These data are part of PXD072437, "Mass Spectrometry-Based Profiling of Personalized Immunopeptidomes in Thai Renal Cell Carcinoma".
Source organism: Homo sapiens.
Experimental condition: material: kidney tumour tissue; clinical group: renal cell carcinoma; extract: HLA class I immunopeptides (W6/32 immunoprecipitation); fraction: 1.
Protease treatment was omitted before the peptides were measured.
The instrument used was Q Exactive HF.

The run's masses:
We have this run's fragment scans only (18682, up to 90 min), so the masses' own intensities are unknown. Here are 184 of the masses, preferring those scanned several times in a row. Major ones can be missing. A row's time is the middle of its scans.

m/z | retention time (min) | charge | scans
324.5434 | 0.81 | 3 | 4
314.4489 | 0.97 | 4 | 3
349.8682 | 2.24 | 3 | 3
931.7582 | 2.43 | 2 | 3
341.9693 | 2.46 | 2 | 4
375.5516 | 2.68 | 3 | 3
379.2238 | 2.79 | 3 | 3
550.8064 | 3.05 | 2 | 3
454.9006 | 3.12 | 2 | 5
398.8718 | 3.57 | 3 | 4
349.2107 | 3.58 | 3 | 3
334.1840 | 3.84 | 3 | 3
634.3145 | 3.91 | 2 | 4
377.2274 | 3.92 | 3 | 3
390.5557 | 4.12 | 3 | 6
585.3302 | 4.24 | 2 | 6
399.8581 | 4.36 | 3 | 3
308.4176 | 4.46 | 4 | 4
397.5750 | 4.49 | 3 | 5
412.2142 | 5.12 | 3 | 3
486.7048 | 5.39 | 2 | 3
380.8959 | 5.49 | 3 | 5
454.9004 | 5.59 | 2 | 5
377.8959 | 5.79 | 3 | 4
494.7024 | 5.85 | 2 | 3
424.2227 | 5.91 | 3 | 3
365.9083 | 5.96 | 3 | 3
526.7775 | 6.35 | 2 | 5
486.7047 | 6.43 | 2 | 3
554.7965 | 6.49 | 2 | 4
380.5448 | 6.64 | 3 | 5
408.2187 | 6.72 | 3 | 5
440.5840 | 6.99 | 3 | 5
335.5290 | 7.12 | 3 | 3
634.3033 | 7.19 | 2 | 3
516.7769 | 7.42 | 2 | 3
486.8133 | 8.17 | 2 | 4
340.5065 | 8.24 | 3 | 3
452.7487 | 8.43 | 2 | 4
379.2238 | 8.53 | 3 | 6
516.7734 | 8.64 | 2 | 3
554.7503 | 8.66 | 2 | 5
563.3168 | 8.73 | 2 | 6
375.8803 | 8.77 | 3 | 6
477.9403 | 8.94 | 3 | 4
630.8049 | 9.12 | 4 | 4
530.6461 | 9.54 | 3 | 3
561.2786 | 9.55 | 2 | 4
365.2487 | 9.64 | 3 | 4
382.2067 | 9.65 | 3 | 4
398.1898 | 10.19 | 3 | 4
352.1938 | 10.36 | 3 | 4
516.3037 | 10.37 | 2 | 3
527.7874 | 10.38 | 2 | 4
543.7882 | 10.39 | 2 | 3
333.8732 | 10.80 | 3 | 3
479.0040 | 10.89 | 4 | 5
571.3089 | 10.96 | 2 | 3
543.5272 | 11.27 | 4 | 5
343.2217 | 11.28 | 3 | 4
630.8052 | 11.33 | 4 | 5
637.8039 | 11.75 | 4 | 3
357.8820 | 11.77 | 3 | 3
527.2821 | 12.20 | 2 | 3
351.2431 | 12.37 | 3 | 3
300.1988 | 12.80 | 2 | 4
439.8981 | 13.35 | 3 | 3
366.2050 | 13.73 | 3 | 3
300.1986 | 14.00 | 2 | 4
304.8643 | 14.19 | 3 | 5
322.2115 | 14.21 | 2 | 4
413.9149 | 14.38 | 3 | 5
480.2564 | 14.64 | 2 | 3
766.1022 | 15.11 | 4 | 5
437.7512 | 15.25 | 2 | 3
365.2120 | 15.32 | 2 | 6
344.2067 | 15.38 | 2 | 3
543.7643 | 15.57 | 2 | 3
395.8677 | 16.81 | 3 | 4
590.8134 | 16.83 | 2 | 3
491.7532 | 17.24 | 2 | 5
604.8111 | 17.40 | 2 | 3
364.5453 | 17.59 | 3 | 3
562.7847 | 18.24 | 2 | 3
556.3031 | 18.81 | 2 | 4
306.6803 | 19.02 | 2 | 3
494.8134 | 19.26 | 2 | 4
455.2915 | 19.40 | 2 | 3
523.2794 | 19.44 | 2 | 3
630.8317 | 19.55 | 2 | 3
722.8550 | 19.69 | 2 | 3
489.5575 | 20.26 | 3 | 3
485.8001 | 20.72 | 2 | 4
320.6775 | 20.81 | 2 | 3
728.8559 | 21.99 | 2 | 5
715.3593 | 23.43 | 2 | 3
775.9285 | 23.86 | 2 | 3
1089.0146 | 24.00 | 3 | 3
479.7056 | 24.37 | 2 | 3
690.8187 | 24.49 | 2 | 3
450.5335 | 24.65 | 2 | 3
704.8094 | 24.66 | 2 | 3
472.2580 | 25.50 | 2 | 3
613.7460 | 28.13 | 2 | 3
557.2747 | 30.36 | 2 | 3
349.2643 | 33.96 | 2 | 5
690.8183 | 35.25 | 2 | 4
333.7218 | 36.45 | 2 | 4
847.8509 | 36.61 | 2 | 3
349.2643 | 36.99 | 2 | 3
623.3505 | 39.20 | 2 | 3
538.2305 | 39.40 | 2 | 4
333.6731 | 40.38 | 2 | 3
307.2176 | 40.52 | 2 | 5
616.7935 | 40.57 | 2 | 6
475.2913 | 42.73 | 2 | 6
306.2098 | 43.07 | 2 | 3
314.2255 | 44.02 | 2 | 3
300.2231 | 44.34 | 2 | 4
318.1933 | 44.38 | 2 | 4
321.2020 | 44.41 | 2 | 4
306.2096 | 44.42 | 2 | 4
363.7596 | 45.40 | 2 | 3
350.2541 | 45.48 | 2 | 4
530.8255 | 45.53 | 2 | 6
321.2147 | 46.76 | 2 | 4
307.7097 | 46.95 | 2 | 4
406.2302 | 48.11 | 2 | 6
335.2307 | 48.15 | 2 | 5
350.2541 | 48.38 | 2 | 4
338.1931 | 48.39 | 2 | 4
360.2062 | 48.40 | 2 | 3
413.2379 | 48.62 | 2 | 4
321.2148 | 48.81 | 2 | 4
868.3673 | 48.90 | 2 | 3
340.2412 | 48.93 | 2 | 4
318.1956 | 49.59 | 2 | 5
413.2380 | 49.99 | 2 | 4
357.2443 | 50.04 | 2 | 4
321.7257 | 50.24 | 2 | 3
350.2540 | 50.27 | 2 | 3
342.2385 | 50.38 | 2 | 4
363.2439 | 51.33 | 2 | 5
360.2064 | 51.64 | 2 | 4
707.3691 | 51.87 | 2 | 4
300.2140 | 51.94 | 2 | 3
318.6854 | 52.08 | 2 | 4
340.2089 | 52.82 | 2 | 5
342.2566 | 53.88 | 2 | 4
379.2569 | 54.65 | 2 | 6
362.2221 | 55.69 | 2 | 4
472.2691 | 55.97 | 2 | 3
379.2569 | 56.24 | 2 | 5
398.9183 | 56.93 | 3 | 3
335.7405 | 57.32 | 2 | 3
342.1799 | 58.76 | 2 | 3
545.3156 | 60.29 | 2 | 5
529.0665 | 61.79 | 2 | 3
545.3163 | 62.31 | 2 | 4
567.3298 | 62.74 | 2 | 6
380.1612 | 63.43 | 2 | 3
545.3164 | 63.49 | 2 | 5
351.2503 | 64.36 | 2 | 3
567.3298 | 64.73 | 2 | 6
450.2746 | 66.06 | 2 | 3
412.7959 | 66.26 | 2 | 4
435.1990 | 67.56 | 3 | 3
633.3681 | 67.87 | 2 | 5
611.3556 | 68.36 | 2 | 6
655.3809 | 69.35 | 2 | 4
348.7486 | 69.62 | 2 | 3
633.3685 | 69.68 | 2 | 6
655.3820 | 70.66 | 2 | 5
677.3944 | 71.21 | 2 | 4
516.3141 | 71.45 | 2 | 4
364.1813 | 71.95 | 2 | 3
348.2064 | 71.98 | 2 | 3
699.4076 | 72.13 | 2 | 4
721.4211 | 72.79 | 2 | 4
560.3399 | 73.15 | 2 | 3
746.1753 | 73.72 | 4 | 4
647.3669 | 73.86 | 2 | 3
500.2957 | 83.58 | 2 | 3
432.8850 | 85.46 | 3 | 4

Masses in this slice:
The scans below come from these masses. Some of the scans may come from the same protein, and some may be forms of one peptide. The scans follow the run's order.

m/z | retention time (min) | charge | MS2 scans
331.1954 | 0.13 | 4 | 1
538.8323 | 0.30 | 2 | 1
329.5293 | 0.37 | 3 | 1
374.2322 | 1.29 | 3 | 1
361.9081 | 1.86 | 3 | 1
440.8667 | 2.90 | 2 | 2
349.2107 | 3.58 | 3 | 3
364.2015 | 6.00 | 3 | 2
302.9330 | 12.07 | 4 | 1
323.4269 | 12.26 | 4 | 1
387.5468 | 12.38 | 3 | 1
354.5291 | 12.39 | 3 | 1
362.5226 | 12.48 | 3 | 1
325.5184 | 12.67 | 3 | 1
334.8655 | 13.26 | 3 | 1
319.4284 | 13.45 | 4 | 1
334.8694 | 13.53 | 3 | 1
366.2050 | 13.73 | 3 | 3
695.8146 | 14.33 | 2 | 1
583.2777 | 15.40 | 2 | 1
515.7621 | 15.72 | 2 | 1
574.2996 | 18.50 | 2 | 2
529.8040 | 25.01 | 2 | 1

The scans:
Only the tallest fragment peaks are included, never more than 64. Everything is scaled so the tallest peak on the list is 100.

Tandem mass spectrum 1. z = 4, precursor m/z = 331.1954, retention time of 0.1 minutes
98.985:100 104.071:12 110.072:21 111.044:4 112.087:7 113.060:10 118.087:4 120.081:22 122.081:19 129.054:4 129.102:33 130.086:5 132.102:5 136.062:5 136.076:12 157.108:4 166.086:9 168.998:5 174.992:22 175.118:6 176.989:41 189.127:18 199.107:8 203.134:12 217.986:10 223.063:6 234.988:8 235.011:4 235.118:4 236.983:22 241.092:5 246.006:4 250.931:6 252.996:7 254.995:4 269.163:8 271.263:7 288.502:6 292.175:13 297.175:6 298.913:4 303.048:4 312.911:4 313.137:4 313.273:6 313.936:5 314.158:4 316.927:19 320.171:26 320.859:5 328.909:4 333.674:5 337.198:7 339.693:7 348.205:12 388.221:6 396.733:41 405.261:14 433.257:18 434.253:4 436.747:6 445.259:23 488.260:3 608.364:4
Marked peaks: 110.072 (immonium H) | 112.087 (immonium R-NH3) | 136.076 (immonium Y) | 157.108 (y1-H2O) | 175.118 (y1) | 292.175 (a2) | 297.175 (y7^3) | 320.171 (b2) | 339.693 (y5-NH3^2) | 348.205 (y5^2) | 388.221 (y6-NH3^2) | 396.733 (y6^2) | 405.261 (a3) | 433.257 (b3) | 436.747 (y7-NH3^2) | 445.259 (y3)
Possible peptides:
1) RYIPPHLRNR: 99%

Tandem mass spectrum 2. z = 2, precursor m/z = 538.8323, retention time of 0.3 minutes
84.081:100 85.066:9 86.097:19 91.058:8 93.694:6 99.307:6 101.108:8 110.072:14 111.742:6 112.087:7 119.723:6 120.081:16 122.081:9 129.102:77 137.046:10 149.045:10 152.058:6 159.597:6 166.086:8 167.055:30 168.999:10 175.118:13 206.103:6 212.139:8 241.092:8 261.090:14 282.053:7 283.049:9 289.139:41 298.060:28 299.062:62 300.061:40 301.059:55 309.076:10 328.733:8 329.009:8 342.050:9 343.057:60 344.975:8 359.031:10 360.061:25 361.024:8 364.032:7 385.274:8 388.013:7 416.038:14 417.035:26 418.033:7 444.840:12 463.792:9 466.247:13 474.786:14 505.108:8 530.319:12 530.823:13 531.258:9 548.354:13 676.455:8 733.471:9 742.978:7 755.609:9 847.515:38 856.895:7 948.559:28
Marked peaks: 84.081 (immonium K-NH3) | 86.097 (immonium L/I) | 101.108 (a1) | 112.087 (immonium R-NH3) | 120.081 (immonium F) | 175.118 (y1) | 212.139 (b2-H2O) | 474.786 (y8^2) | 530.319 (prec-NH3^2) | 530.823 (prec-NH3^2 isotope) | 548.354 (y4) | 676.455 (y5) | 733.471 (y6) | 847.515 (y7) | 948.559 (y8)
Possible peptides:
1) KTNGKFLIR: 99%

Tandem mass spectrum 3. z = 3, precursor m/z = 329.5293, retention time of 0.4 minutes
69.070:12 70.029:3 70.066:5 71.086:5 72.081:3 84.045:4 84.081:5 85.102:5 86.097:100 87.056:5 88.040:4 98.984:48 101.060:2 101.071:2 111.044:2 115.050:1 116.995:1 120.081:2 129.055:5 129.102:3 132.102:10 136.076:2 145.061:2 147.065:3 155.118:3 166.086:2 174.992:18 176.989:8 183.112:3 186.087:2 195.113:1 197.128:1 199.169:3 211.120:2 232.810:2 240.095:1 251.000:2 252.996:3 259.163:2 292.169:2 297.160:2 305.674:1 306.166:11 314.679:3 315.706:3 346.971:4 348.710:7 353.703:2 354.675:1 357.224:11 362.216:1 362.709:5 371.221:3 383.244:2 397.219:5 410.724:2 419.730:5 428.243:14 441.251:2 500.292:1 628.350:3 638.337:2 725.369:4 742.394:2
Marked peaks: 84.045 (immonium Q-NH3) | 84.081 (immonium K-NH3) | 86.097 (immonium L/I) | 87.056 (immonium N) | 101.071 (immonium Q) | 132.102 (y1) | 145.061 (internal SG) | 186.087 (internal GQ) | 211.120 (b2-NH3) | 305.674 (b6-H2O^2) | 306.166 (b6-NH3^2) | 314.679 (b6^2) | 362.216 (b7-H2O^2) | 362.709 (b7-NH3^2) | 371.221 (b7^2) | 419.730 (b8-NH3^2) | 428.243 (b8^2) | 500.292 (b5) | 628.350 (b6)
Possible peptides:
1) ARKSGQLNL: 90%

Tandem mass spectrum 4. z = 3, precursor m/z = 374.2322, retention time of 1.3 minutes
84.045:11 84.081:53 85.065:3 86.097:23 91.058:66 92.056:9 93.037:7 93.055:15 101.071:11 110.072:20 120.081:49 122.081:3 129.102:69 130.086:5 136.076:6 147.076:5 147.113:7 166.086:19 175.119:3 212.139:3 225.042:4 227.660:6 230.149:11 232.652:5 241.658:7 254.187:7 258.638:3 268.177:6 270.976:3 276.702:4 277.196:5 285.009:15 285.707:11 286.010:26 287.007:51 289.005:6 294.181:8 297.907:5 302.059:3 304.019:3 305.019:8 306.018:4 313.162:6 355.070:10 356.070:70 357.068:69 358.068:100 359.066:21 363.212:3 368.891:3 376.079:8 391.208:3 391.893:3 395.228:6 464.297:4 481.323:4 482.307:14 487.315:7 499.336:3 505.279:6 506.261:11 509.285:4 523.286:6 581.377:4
Marked peaks: 84.045 (immonium Q-NH3) | 84.081 (immonium K-NH3) | 86.097 (immonium L/I) | 101.071 (immonium Q) | 120.081 (immonium F) | 166.086 (y1) | 241.658 (b4-NH3^2) | 268.177 (b2-NH3) | 294.181 (y2) | 395.228 (y3) | 481.323 (b4-H2O) | 482.307 (b4-NH3) | 499.336 (b4) | 505.279 (y4-H2O) | 506.261 (y4-NH3) | 523.286 (y4) | 581.377 (b5-NH3)
Possible peptides:
1) KRLTVQTKF: 99%

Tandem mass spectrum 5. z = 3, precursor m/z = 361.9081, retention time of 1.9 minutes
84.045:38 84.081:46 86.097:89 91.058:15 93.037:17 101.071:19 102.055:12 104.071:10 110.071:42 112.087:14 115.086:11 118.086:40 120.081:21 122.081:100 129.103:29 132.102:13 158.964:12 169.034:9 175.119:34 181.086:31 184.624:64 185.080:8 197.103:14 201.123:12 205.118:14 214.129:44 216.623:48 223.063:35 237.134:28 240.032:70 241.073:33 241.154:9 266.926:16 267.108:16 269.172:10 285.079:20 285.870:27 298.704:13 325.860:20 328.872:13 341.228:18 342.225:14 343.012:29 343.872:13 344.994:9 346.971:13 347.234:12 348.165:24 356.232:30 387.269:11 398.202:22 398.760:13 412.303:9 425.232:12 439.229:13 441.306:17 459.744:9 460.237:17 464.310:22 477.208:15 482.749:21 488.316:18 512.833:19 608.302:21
Marked peaks: 86.097 (immonium L/I) | 112.087 (immonium R-NH3) | 175.119 (y1) | 298.704 (b5^2) | 341.228 (b3) | 356.232 (prec-NH3^3) | 387.269 (y3) | 398.760 (b7^2) | 464.310 (y8^2) | 488.316 (y4)
Possible peptides:
1) RLAVRTVIR: 98%

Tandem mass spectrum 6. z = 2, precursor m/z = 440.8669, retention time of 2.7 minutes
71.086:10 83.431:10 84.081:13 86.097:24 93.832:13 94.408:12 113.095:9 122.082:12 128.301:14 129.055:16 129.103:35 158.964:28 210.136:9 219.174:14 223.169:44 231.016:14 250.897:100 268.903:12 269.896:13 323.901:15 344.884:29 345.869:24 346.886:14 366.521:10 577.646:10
Marked peaks: -
Possible peptides: not identified

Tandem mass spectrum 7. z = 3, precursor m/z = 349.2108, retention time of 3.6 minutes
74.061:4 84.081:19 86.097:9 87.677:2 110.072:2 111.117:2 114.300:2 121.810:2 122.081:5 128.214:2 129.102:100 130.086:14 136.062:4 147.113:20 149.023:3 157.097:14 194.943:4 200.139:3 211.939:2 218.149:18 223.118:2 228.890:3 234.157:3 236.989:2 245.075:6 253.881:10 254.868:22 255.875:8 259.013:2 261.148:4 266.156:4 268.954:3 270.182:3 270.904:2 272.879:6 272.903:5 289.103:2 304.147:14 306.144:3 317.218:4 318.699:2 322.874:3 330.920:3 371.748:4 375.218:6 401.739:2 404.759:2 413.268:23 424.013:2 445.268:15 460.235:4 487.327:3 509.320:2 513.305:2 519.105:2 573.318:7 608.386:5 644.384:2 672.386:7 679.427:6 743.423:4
Marked peaks: 74.061 (y1^2) | 84.081 (immonium K-NH3) | 86.097 (immonium L/I) | 129.102 (a2) | 130.086 (y1-NH3) | 147.113 (y1) | 157.097 (b2) | 200.139 (y2-H2O) | 218.149 (y2) | 270.182 (internal VGL) | 317.218 (y3) | 371.748 (y7^2) | 413.268 (y4-NH3) | 445.268 (y8^2) | 460.235 (b4) | 487.327 (y5)
Possible peptides:
1) GVM[Oxidation]RVGLVAK: 99%

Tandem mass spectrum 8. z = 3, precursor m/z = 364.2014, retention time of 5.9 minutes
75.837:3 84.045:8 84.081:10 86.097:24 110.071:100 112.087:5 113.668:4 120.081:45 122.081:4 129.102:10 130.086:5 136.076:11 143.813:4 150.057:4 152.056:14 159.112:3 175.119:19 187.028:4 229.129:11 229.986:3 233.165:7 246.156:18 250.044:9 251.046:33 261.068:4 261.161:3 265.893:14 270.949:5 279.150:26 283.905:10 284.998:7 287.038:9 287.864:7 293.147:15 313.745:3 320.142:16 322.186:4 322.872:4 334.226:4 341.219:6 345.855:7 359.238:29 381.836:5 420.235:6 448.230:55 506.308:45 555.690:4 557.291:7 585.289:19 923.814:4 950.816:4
Marked peaks: 86.097 (immonium L/I) | 110.071 (immonium H) | 112.087 (immonium R-NH3) | 120.081 (immonium F) | 175.119 (y1) | 229.129 (y2-NH3) | 233.165 (internal FI-CO) | 246.156 (y2) | 261.161 (internal FI) | 293.147 (b5^2) | 322.186 (y5^2) | 359.238 (y3) | 420.235 (a4) | 448.230 (b4) | 506.308 (y4) | 557.291 (a5) | 585.289 (b5)
Possible peptides:
1) RSFGHFIAR: 99%

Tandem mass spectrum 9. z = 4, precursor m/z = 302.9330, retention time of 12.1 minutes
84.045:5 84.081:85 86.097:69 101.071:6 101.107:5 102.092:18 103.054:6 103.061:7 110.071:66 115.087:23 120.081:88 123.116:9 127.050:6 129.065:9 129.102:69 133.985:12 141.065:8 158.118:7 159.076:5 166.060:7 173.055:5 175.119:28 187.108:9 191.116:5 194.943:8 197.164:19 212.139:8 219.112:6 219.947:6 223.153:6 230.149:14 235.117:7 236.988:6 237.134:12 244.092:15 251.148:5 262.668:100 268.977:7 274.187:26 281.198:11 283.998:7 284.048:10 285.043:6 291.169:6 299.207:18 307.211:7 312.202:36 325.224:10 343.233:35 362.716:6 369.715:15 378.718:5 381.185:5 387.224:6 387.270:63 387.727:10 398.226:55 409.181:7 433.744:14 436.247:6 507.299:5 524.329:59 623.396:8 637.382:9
Marked peaks: 84.081 (immonium K-NH3) | 86.097 (immonium L/I) | 101.071 (internal AG-CO) | 101.107 (a1) | 110.071 (immonium H) | 129.065 (internal AG) | 173.055 (internal GD) | 175.119 (y1) | 212.139 (b2-H2O) | 223.153 (internal HI-CO) | 230.149 (b2) | 237.134 (internal VH) | 244.092 (internal AGD) | 251.148 (internal HI) | 262.668 (y4^2) | 274.187 (y2) | 312.202 (y5^2) | 325.224 (b3-H2O) | 343.233 (b3) | 369.715 (y6^2) | 387.270 (y3) | 398.226 (y7^2) | 409.181 (internal GDVH) | 433.744 (y8^2) | 507.299 (y4-NH3) | 524.329 (y4) | 623.396 (y5)
Possible peptides:
1) KTLAGDVHIVR: 99%

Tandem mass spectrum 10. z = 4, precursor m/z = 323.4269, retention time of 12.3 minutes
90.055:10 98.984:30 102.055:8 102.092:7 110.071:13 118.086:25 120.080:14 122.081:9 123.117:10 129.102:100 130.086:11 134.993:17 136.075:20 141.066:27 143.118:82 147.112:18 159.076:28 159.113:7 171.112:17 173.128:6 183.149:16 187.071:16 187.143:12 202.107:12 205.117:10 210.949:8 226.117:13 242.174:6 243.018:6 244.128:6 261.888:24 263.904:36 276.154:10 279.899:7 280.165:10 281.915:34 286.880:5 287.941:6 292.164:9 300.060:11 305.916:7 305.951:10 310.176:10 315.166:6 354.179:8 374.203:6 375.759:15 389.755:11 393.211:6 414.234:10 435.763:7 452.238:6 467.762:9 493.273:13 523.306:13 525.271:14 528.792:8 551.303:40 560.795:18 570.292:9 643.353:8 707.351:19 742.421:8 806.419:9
Marked peaks: 110.071 (immonium H) | 129.102 (y1-H2O) | 130.086 (y1-NH3) | 136.075 (immonium Y) | 143.118 (a2) | 147.112 (y1) | 171.112 (b2) | 292.164 (y2-H2O) | 310.176 (y2) | 315.166 (internal ADK) | 354.179 (y5^2) | 374.203 (y9^3) | 393.211 (y3-CH4SO) | 414.234 (internal VADK) | 435.763 (y7-CH4SO^2) | 467.762 (y7^2) | 493.273 (y8-CH4SO^2) | 525.271 (y8^2) | 528.792 (y9-CH4SO^2) | 560.795 (y9^2) | 570.292 (y4) | 643.353 (y5-CH4SO) | 707.351 (y5) | 742.421 (y6-CH4SO) | 806.419 (y6)
Possible peptides:
1) AVADKVHLM[Oxidation]YK: 99%

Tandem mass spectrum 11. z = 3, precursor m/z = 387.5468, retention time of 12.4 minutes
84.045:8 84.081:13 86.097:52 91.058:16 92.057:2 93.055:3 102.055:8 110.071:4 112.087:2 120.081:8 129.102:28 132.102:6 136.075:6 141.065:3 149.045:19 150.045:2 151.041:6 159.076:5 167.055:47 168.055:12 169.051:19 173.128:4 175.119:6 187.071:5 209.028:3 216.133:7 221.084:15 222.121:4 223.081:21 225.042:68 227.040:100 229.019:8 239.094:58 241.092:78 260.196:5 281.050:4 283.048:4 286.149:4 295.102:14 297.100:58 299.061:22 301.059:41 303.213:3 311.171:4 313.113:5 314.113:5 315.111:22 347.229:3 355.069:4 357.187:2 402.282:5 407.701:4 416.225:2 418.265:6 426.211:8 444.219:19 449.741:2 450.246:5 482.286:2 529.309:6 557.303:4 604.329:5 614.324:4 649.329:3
Marked peaks: 84.045 (immonium E-H2O) | 84.081 (immonium K-NH3) | 86.097 (immonium L/I) | 102.055 (immonium E) | 112.087 (immonium R-NH3) | 132.102 (y1) | 260.196 (y2) | 286.149 (b2) | 347.229 (y3) | 357.187 (b3) | 407.701 (b8^2) | 416.225 (a4) | 418.265 (y4) | 426.211 (b4-H2O) | 444.219 (b4) | 529.309 (a5) | 557.303 (b5) | 604.329 (y6) | 614.324 (b6)
Possible peptides:
1) REASLGEASKL: 90%

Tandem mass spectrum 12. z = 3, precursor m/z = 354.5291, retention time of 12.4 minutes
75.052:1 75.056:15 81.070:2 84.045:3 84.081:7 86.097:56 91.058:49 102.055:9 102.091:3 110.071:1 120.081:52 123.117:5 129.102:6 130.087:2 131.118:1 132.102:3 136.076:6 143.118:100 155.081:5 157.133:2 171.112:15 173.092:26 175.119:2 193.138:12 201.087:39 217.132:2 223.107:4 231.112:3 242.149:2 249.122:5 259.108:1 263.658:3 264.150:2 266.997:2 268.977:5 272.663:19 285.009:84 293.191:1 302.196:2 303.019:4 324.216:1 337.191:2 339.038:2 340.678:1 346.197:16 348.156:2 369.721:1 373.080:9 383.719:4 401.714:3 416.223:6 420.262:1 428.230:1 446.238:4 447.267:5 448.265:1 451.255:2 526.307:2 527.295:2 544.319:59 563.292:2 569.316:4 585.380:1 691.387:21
Marked peaks: 84.045 (immonium E-H2O) | 84.081 (immonium K-NH3) | 86.097 (immonium L/I) | 102.055 (immonium E) | 120.081 (immonium F) | 129.102 (y1-H2O) | 130.087 (y1-NH3) | 143.118 (a2) | 171.112 (b2) | 173.092 (internal AE-CO) | 201.087 (internal AE) | 242.149 (b3) | 263.658 (y5-H2O^2) | 264.150 (y5-NH3^2) | 272.663 (y5^2) | 337.191 (y6-H2O^2) | 346.197 (y6^2) | 348.156 (internal AEF) | 401.714 (y7-H2O^2) | 446.238 (y8^2) | 447.267 (y4) | 526.307 (y5-H2O) | 527.295 (y5-NH3) | 544.319 (y5) | 691.387 (y6)
Possible peptides:
1) GIAEFPSRGK: 99%

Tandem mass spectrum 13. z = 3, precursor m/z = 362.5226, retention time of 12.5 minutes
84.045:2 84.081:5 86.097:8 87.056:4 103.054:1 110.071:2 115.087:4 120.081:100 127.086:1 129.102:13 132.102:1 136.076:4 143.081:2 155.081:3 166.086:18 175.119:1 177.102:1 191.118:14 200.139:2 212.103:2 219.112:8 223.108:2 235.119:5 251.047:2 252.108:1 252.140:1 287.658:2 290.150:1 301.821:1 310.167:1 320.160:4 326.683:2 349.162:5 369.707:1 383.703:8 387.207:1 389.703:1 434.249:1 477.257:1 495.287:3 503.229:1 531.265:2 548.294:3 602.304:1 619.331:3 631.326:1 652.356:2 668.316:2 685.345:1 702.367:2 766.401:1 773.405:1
Marked peaks: 84.081 (immonium K-NH3) | 87.056 (immonium N) | 110.071 (immonium H) | 115.087 (internal AA-CO) | 120.081 (immonium F) | 127.086 (internal PG-CO) | 143.081 (internal AA) | 155.081 (internal PG) | 166.086 (y1) | 191.118 (a2) | 200.139 (internal AK) | 212.103 (internal NP) | 219.112 (b2) | 223.108 (y2) | 235.119 (internal PH) | 252.108 (internal HN) | 290.150 (b3) | 320.160 (y3) | 326.683 (b6^2) | 349.162 (internal PHN) | 383.703 (b7^2) | 434.249 (internal AKPH) | 477.257 (internal KPHN) | 652.356 (b6) | 668.316 (y6) | 766.401 (b7)
Possible peptides:
1) FAAKPHNPGF: 99%

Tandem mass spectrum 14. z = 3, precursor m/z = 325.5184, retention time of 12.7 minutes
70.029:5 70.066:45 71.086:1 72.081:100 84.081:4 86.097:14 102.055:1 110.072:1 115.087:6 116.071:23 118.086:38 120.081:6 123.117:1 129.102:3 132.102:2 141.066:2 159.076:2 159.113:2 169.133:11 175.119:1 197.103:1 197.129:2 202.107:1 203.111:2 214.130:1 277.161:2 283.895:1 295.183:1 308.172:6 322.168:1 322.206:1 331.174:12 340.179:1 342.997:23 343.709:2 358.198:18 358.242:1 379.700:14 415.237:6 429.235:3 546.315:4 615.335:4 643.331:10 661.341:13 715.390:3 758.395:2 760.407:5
Marked peaks: 70.066 (immonium P) | 72.081 (immonium V) | 84.081 (immonium K-NH3) | 118.086 (y1) | 120.081 (immonium F) | 169.133 (internal PV-CO) | 197.103 (b2-NH3) | 197.129 (internal PV) | 214.130 (b2) | 322.168 (b6-H2O^2) | 331.174 (b6^2) | 379.700 (b7^2) | 429.235 (y4) | 546.315 (b5) | 643.331 (b6-H2O) | 661.341 (b6) | 758.395 (b7)
Possible peptides:
1) GRKFGDPVV: 95%

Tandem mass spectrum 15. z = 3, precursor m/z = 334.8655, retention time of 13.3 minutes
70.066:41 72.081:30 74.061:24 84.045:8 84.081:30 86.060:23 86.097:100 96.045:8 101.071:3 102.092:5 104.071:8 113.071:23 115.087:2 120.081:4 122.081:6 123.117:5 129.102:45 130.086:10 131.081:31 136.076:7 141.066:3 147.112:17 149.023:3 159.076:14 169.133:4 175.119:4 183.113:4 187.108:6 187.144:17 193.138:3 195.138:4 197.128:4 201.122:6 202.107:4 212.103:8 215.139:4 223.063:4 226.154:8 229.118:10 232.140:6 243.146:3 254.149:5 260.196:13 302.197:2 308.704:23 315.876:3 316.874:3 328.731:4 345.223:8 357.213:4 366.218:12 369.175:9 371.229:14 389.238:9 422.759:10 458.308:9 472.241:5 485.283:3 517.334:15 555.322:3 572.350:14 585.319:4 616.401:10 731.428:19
Marked peaks: 72.081 (immonium V) | 74.061 (y1^2) | 84.045 (immonium E-H2O) | 84.081 (immonium K-NH3) | 86.097 (immonium L/I) | 129.102 (y1-H2O) | 130.086 (y1-NH3) | 131.081 (a2) | 141.066 (b2-H2O) | 147.112 (y1) | 159.076 (b2) | 187.144 (internal TI-CO) | 197.128 (internal TI-H2O) | 201.122 (internal ID-CO) | 215.139 (internal TI) | 229.118 (internal ID) | 254.149 (b3-H2O) | 260.196 (y2) | 308.704 (y5^2) | 357.213 (y6-H2O^2) | 366.218 (y6^2) | 369.175 (b4-H2O) | 371.229 (y3-H2O) | 389.238 (y3) | 422.759 (y7^2) | 472.241 (internal DVKE) | 517.334 (y4) | 616.401 (y5) | 731.428 (y6)
Possible peptides:
1) GTIDVKELK: 99%

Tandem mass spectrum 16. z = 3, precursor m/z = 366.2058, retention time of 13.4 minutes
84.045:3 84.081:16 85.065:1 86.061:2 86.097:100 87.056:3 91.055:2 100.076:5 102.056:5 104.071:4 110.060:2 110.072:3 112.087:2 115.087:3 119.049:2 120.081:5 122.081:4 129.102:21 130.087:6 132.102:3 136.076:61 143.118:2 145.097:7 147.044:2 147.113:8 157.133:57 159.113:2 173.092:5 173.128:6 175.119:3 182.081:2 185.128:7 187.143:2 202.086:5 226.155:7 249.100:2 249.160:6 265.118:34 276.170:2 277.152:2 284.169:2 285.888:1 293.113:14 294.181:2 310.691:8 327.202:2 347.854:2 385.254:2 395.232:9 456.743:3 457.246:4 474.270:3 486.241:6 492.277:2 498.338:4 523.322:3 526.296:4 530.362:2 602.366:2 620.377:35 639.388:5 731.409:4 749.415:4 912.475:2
Marked peaks: 84.045 (immonium E-H2O) | 84.081 (immonium K-NH3) | 86.097 (immonium L/I) | 102.056 (immonium E) | 120.081 (immonium F) | 129.102 (y1-H2O) | 130.087 (y1-NH3) | 136.076 (immonium Y) | 147.113 (y1) | 157.133 (a2) | 185.128 (b2) | 226.155 (internal PK) | 265.118 (internal YE-CO) | 276.170 (y2-H2O) | 277.152 (y2-NH3) | 293.113 (internal YE) | 294.181 (y2) | 310.691 (y5^2) | 327.202 (internal PKT) | 395.232 (y3) | 456.743 (y7^2) | 474.270 (internal PKTF) | 523.322 (y4) | 602.366 (y5-H2O) | 620.377 (y5) | 731.409 (y6-H2O) | 749.415 (y6) | 912.475 (y7)
Possible peptides:
1) AIYEPKTFK: 99%

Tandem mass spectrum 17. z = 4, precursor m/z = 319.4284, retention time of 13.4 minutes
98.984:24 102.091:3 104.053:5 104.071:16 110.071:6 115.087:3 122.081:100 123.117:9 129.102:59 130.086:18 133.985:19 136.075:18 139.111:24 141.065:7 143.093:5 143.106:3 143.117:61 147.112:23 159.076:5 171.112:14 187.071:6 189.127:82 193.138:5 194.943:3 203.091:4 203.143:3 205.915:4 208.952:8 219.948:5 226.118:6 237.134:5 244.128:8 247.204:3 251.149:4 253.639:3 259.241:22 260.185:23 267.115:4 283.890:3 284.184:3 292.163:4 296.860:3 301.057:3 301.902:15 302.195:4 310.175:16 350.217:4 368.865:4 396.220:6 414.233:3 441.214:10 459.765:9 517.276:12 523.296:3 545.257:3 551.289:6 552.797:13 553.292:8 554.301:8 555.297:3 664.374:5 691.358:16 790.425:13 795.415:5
Against scan 10, the neutral mass is about 15.99 Da lighter. Recurring here: scan 10's b2, y1 and y2. Moved by the same mass, divided by the ion's charge: scan 10's y4 to 554.301, y5 to 691.358, y6 to 790.425, y7^2 to 459.765, y8^2 to 517.276.
Marked peaks: 104.053 (immonium M) | 110.071 (immonium H) | 129.102 (y1-H2O) | 130.086 (y1-NH3) | 136.075 (immonium Y) | 143.117 (a2) | 147.112 (y1) | 171.112 (b2) | 292.163 (y2-H2O) | 310.175 (y2) | 350.217 (internal VHL) | 368.865 (y9^3) | 414.233 (internal VADK) | 441.214 (y3) | 459.765 (y7^2) | 517.276 (y8^2) | 552.797 (y9^2) | 554.301 (y4) | 691.358 (y5) | 790.425 (y6)
Possible peptides:
1) AVADKVHLMYK: 99%

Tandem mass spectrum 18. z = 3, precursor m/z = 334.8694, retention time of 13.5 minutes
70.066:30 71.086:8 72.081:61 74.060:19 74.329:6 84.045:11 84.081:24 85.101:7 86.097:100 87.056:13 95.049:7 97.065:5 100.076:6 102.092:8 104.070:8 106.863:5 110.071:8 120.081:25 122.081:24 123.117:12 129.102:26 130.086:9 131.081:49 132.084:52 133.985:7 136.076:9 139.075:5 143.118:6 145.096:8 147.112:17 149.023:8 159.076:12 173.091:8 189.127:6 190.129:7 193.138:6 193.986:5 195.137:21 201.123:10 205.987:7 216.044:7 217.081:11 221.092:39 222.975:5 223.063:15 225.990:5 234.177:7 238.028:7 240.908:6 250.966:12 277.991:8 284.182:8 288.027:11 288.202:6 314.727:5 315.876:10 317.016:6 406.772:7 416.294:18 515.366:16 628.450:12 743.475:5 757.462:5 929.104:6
Marked peaks: 72.081 (immonium V) | 74.060 (y1^2) | 84.081 (immonium K-NH3) | 86.097 (immonium L/I) | 129.102 (y1-H2O) | 130.086 (y1-NH3) | 131.081 (a2) | 147.112 (y1) | 159.076 (b2) | 314.727 (y5^2) | 416.294 (y3) | 515.366 (y4) | 628.450 (y5) | 743.475 (y6)
Possible peptides:
1) SATDLVLRK: 99%

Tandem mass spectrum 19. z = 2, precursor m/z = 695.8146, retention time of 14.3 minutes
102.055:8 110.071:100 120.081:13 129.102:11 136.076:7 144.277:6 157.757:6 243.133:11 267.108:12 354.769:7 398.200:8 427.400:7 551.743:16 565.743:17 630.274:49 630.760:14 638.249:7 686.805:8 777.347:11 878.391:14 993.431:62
Marked peaks: 102.055 (immonium E) | 110.071 (immonium H) | 120.081 (immonium F) | 243.133 (y2-H2O) | 267.108 (internal HE) | 398.200 (y3) | 565.743 (b9^2) | 630.274 (b5) | 686.805 (prec-H2O^2) | 777.347 (b6) | 878.391 (b7) | 993.431 (b8)
Possible peptides:
1) RENTEFTDHEL: 99%

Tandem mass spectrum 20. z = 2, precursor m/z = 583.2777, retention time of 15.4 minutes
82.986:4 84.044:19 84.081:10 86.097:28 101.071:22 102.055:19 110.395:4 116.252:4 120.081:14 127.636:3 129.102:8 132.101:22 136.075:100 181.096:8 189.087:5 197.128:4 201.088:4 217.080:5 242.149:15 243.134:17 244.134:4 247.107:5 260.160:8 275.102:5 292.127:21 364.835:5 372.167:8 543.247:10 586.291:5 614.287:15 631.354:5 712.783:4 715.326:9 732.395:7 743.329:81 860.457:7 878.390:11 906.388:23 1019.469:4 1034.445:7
Marked peaks: 84.044 (immonium E-H2O) | 86.097 (immonium L/I) | 101.071 (immonium Q) | 102.055 (immonium E) | 132.101 (y1) | 136.075 (immonium Y) | 201.088 (internal AE) | 242.149 (y2-H2O) | 243.134 (y2-NH3) | 260.160 (y2) | 292.127 (internal YQ) | 372.167 (b6^2) | 543.247 (b4) | 586.291 (a5) | 614.287 (b5) | 743.329 (b6) | 878.390 (a7) | 906.388 (b7) | 1034.445 (b8)
Possible peptides:
1) REEQAEYQL: 99%

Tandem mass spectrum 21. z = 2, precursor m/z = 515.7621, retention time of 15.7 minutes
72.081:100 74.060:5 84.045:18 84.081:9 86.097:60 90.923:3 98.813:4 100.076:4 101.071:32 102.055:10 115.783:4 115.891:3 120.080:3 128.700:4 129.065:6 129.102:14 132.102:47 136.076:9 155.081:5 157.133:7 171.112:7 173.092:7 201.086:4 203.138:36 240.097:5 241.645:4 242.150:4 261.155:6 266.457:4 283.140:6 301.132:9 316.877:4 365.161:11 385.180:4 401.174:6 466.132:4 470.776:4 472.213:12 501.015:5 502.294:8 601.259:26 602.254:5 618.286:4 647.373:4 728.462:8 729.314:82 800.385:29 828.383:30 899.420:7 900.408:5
Marked peaks: 72.081 (immonium V) | 84.045 (immonium E-H2O) | 86.097 (immonium L/I) | 101.071 (immonium Q) | 102.055 (immonium E) | 132.102 (y1) | 171.112 (internal VA) | 173.092 (internal AE-CO) | 201.086 (internal AE) | 203.138 (y2) | 301.132 (b5^2) | 365.161 (b6^2) | 401.174 (b3) | 472.213 (b4) | 601.259 (b5) | 729.314 (b6) | 800.385 (a7) | 828.383 (b7) | 899.420 (b8)
Possible peptides:
1) REDAEQVAL: 99%

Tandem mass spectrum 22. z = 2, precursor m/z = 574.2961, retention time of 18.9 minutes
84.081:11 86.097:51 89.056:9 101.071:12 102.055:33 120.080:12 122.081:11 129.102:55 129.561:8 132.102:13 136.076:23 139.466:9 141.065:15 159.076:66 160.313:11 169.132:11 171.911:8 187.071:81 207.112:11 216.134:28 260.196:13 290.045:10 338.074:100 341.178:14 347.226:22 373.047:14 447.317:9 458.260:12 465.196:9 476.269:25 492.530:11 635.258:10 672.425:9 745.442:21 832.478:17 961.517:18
Marked peaks: 84.081 (immonium K-NH3) | 86.097 (immonium L/I) | 102.055 (immonium E) | 132.102 (y1) | 159.076 (a2) | 187.071 (b2) | 216.134 (internal SK) | 260.196 (y2) | 347.226 (y3) | 458.260 (y4-H2O) | 476.269 (y4) | 745.442 (y7) | 832.478 (y8) | 961.517 (y9)
Possible peptides:
1) GEESGIVESKL: 99%

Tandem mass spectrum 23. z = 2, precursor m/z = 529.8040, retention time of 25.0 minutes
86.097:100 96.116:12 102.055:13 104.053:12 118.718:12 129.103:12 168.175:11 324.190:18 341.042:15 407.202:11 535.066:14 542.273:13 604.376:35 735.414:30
Marked peaks: 86.097 (immonium L/I) | 104.053 (immonium M) | 129.103 (y1-H2O) | 324.190 (b3) | 542.273 (b5) | 604.376 (y5) | 735.414 (y6)
Possible peptides:
1) [Gln->pyro-Glu]-QVIMSIRTK: 90%

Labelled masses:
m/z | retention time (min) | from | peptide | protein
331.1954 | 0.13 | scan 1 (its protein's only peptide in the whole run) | RYIPPHLRNR | DDX3X (or a close relative) (rests on one peptide)
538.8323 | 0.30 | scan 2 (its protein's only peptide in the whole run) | KTNGKFLIR | SYK (rests on one peptide)
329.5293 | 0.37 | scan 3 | ARKSGQLNL | LRRC40
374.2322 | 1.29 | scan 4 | KRLTVQTKF | SPTBN1
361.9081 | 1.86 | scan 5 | RLAVRTVIR | MRPL20
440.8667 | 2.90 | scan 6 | unknown | -
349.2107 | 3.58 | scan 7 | GVM[Oxidation]RVGLVAK | ILF3
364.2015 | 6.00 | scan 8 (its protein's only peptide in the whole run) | RSFGHFIAR | SMG5 (rests on one peptide)
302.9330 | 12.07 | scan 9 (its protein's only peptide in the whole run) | KTLAGDVHIVR | VPS29 (rests on one peptide)
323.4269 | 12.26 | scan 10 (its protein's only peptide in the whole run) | AVADKVHLM[Oxidation]YK | TRIM25 (rests on one peptide)
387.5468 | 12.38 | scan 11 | REASLGEASKL | SPTBN1
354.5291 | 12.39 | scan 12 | GIAEFPSRGK | FGA
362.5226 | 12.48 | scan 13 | FAAKPHNPGF | ILF3
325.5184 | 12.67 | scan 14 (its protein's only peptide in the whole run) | GRKFGDPVV | HSPA1A (rests on one peptide)
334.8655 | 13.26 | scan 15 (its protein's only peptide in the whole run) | GTIDVKELK | CETN2 (rests on one peptide)
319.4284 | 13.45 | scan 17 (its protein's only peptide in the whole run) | AVADKVHLMYK | TRIM25 (rests on one peptide)
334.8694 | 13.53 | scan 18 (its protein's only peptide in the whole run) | SATDLVLRK | VPS13B (rests on one peptide)
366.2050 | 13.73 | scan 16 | AIYEPKTFK | MRPL20
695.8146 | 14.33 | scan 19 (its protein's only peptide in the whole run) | RENTEFTDHEL | HPCAL1 (rests on one peptide)
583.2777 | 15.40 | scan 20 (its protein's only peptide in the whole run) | REEQAEYQL | CDH16 (rests on one peptide)
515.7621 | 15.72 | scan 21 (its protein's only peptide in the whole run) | REDAEQVAL | BDP1 (rests on one peptide)
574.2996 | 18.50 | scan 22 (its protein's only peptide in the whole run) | GEESGIVESKL | ITPRID2 (rests on one peptide)
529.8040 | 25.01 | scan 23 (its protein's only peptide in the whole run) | [Gln->pyro-Glu]-QVIMSIRTK | RPL10L (or a close relative) (rests on one peptide)

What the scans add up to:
- Scans 4 and 11: 2 peptides of Spectrin beta chain, non-erythrocytic 1 (SPTBN1, Q01082). These scans cover residues 1054-1064 and 1459-1467 of its 2364 residues.
- Scans 5 and 16: 2 peptides of Large ribosomal subunit protein bL20m (MRPL20, Q9BYC9). These scans cover residues 40-48 and 106-114 of its 149 residues.
- Scans 7 and 13: 2 peptides of Interleukin enhancer-binding factor 3 (ILF3, Q12906). These scans cover residues 91-100 and 614-623 of its 894 residues.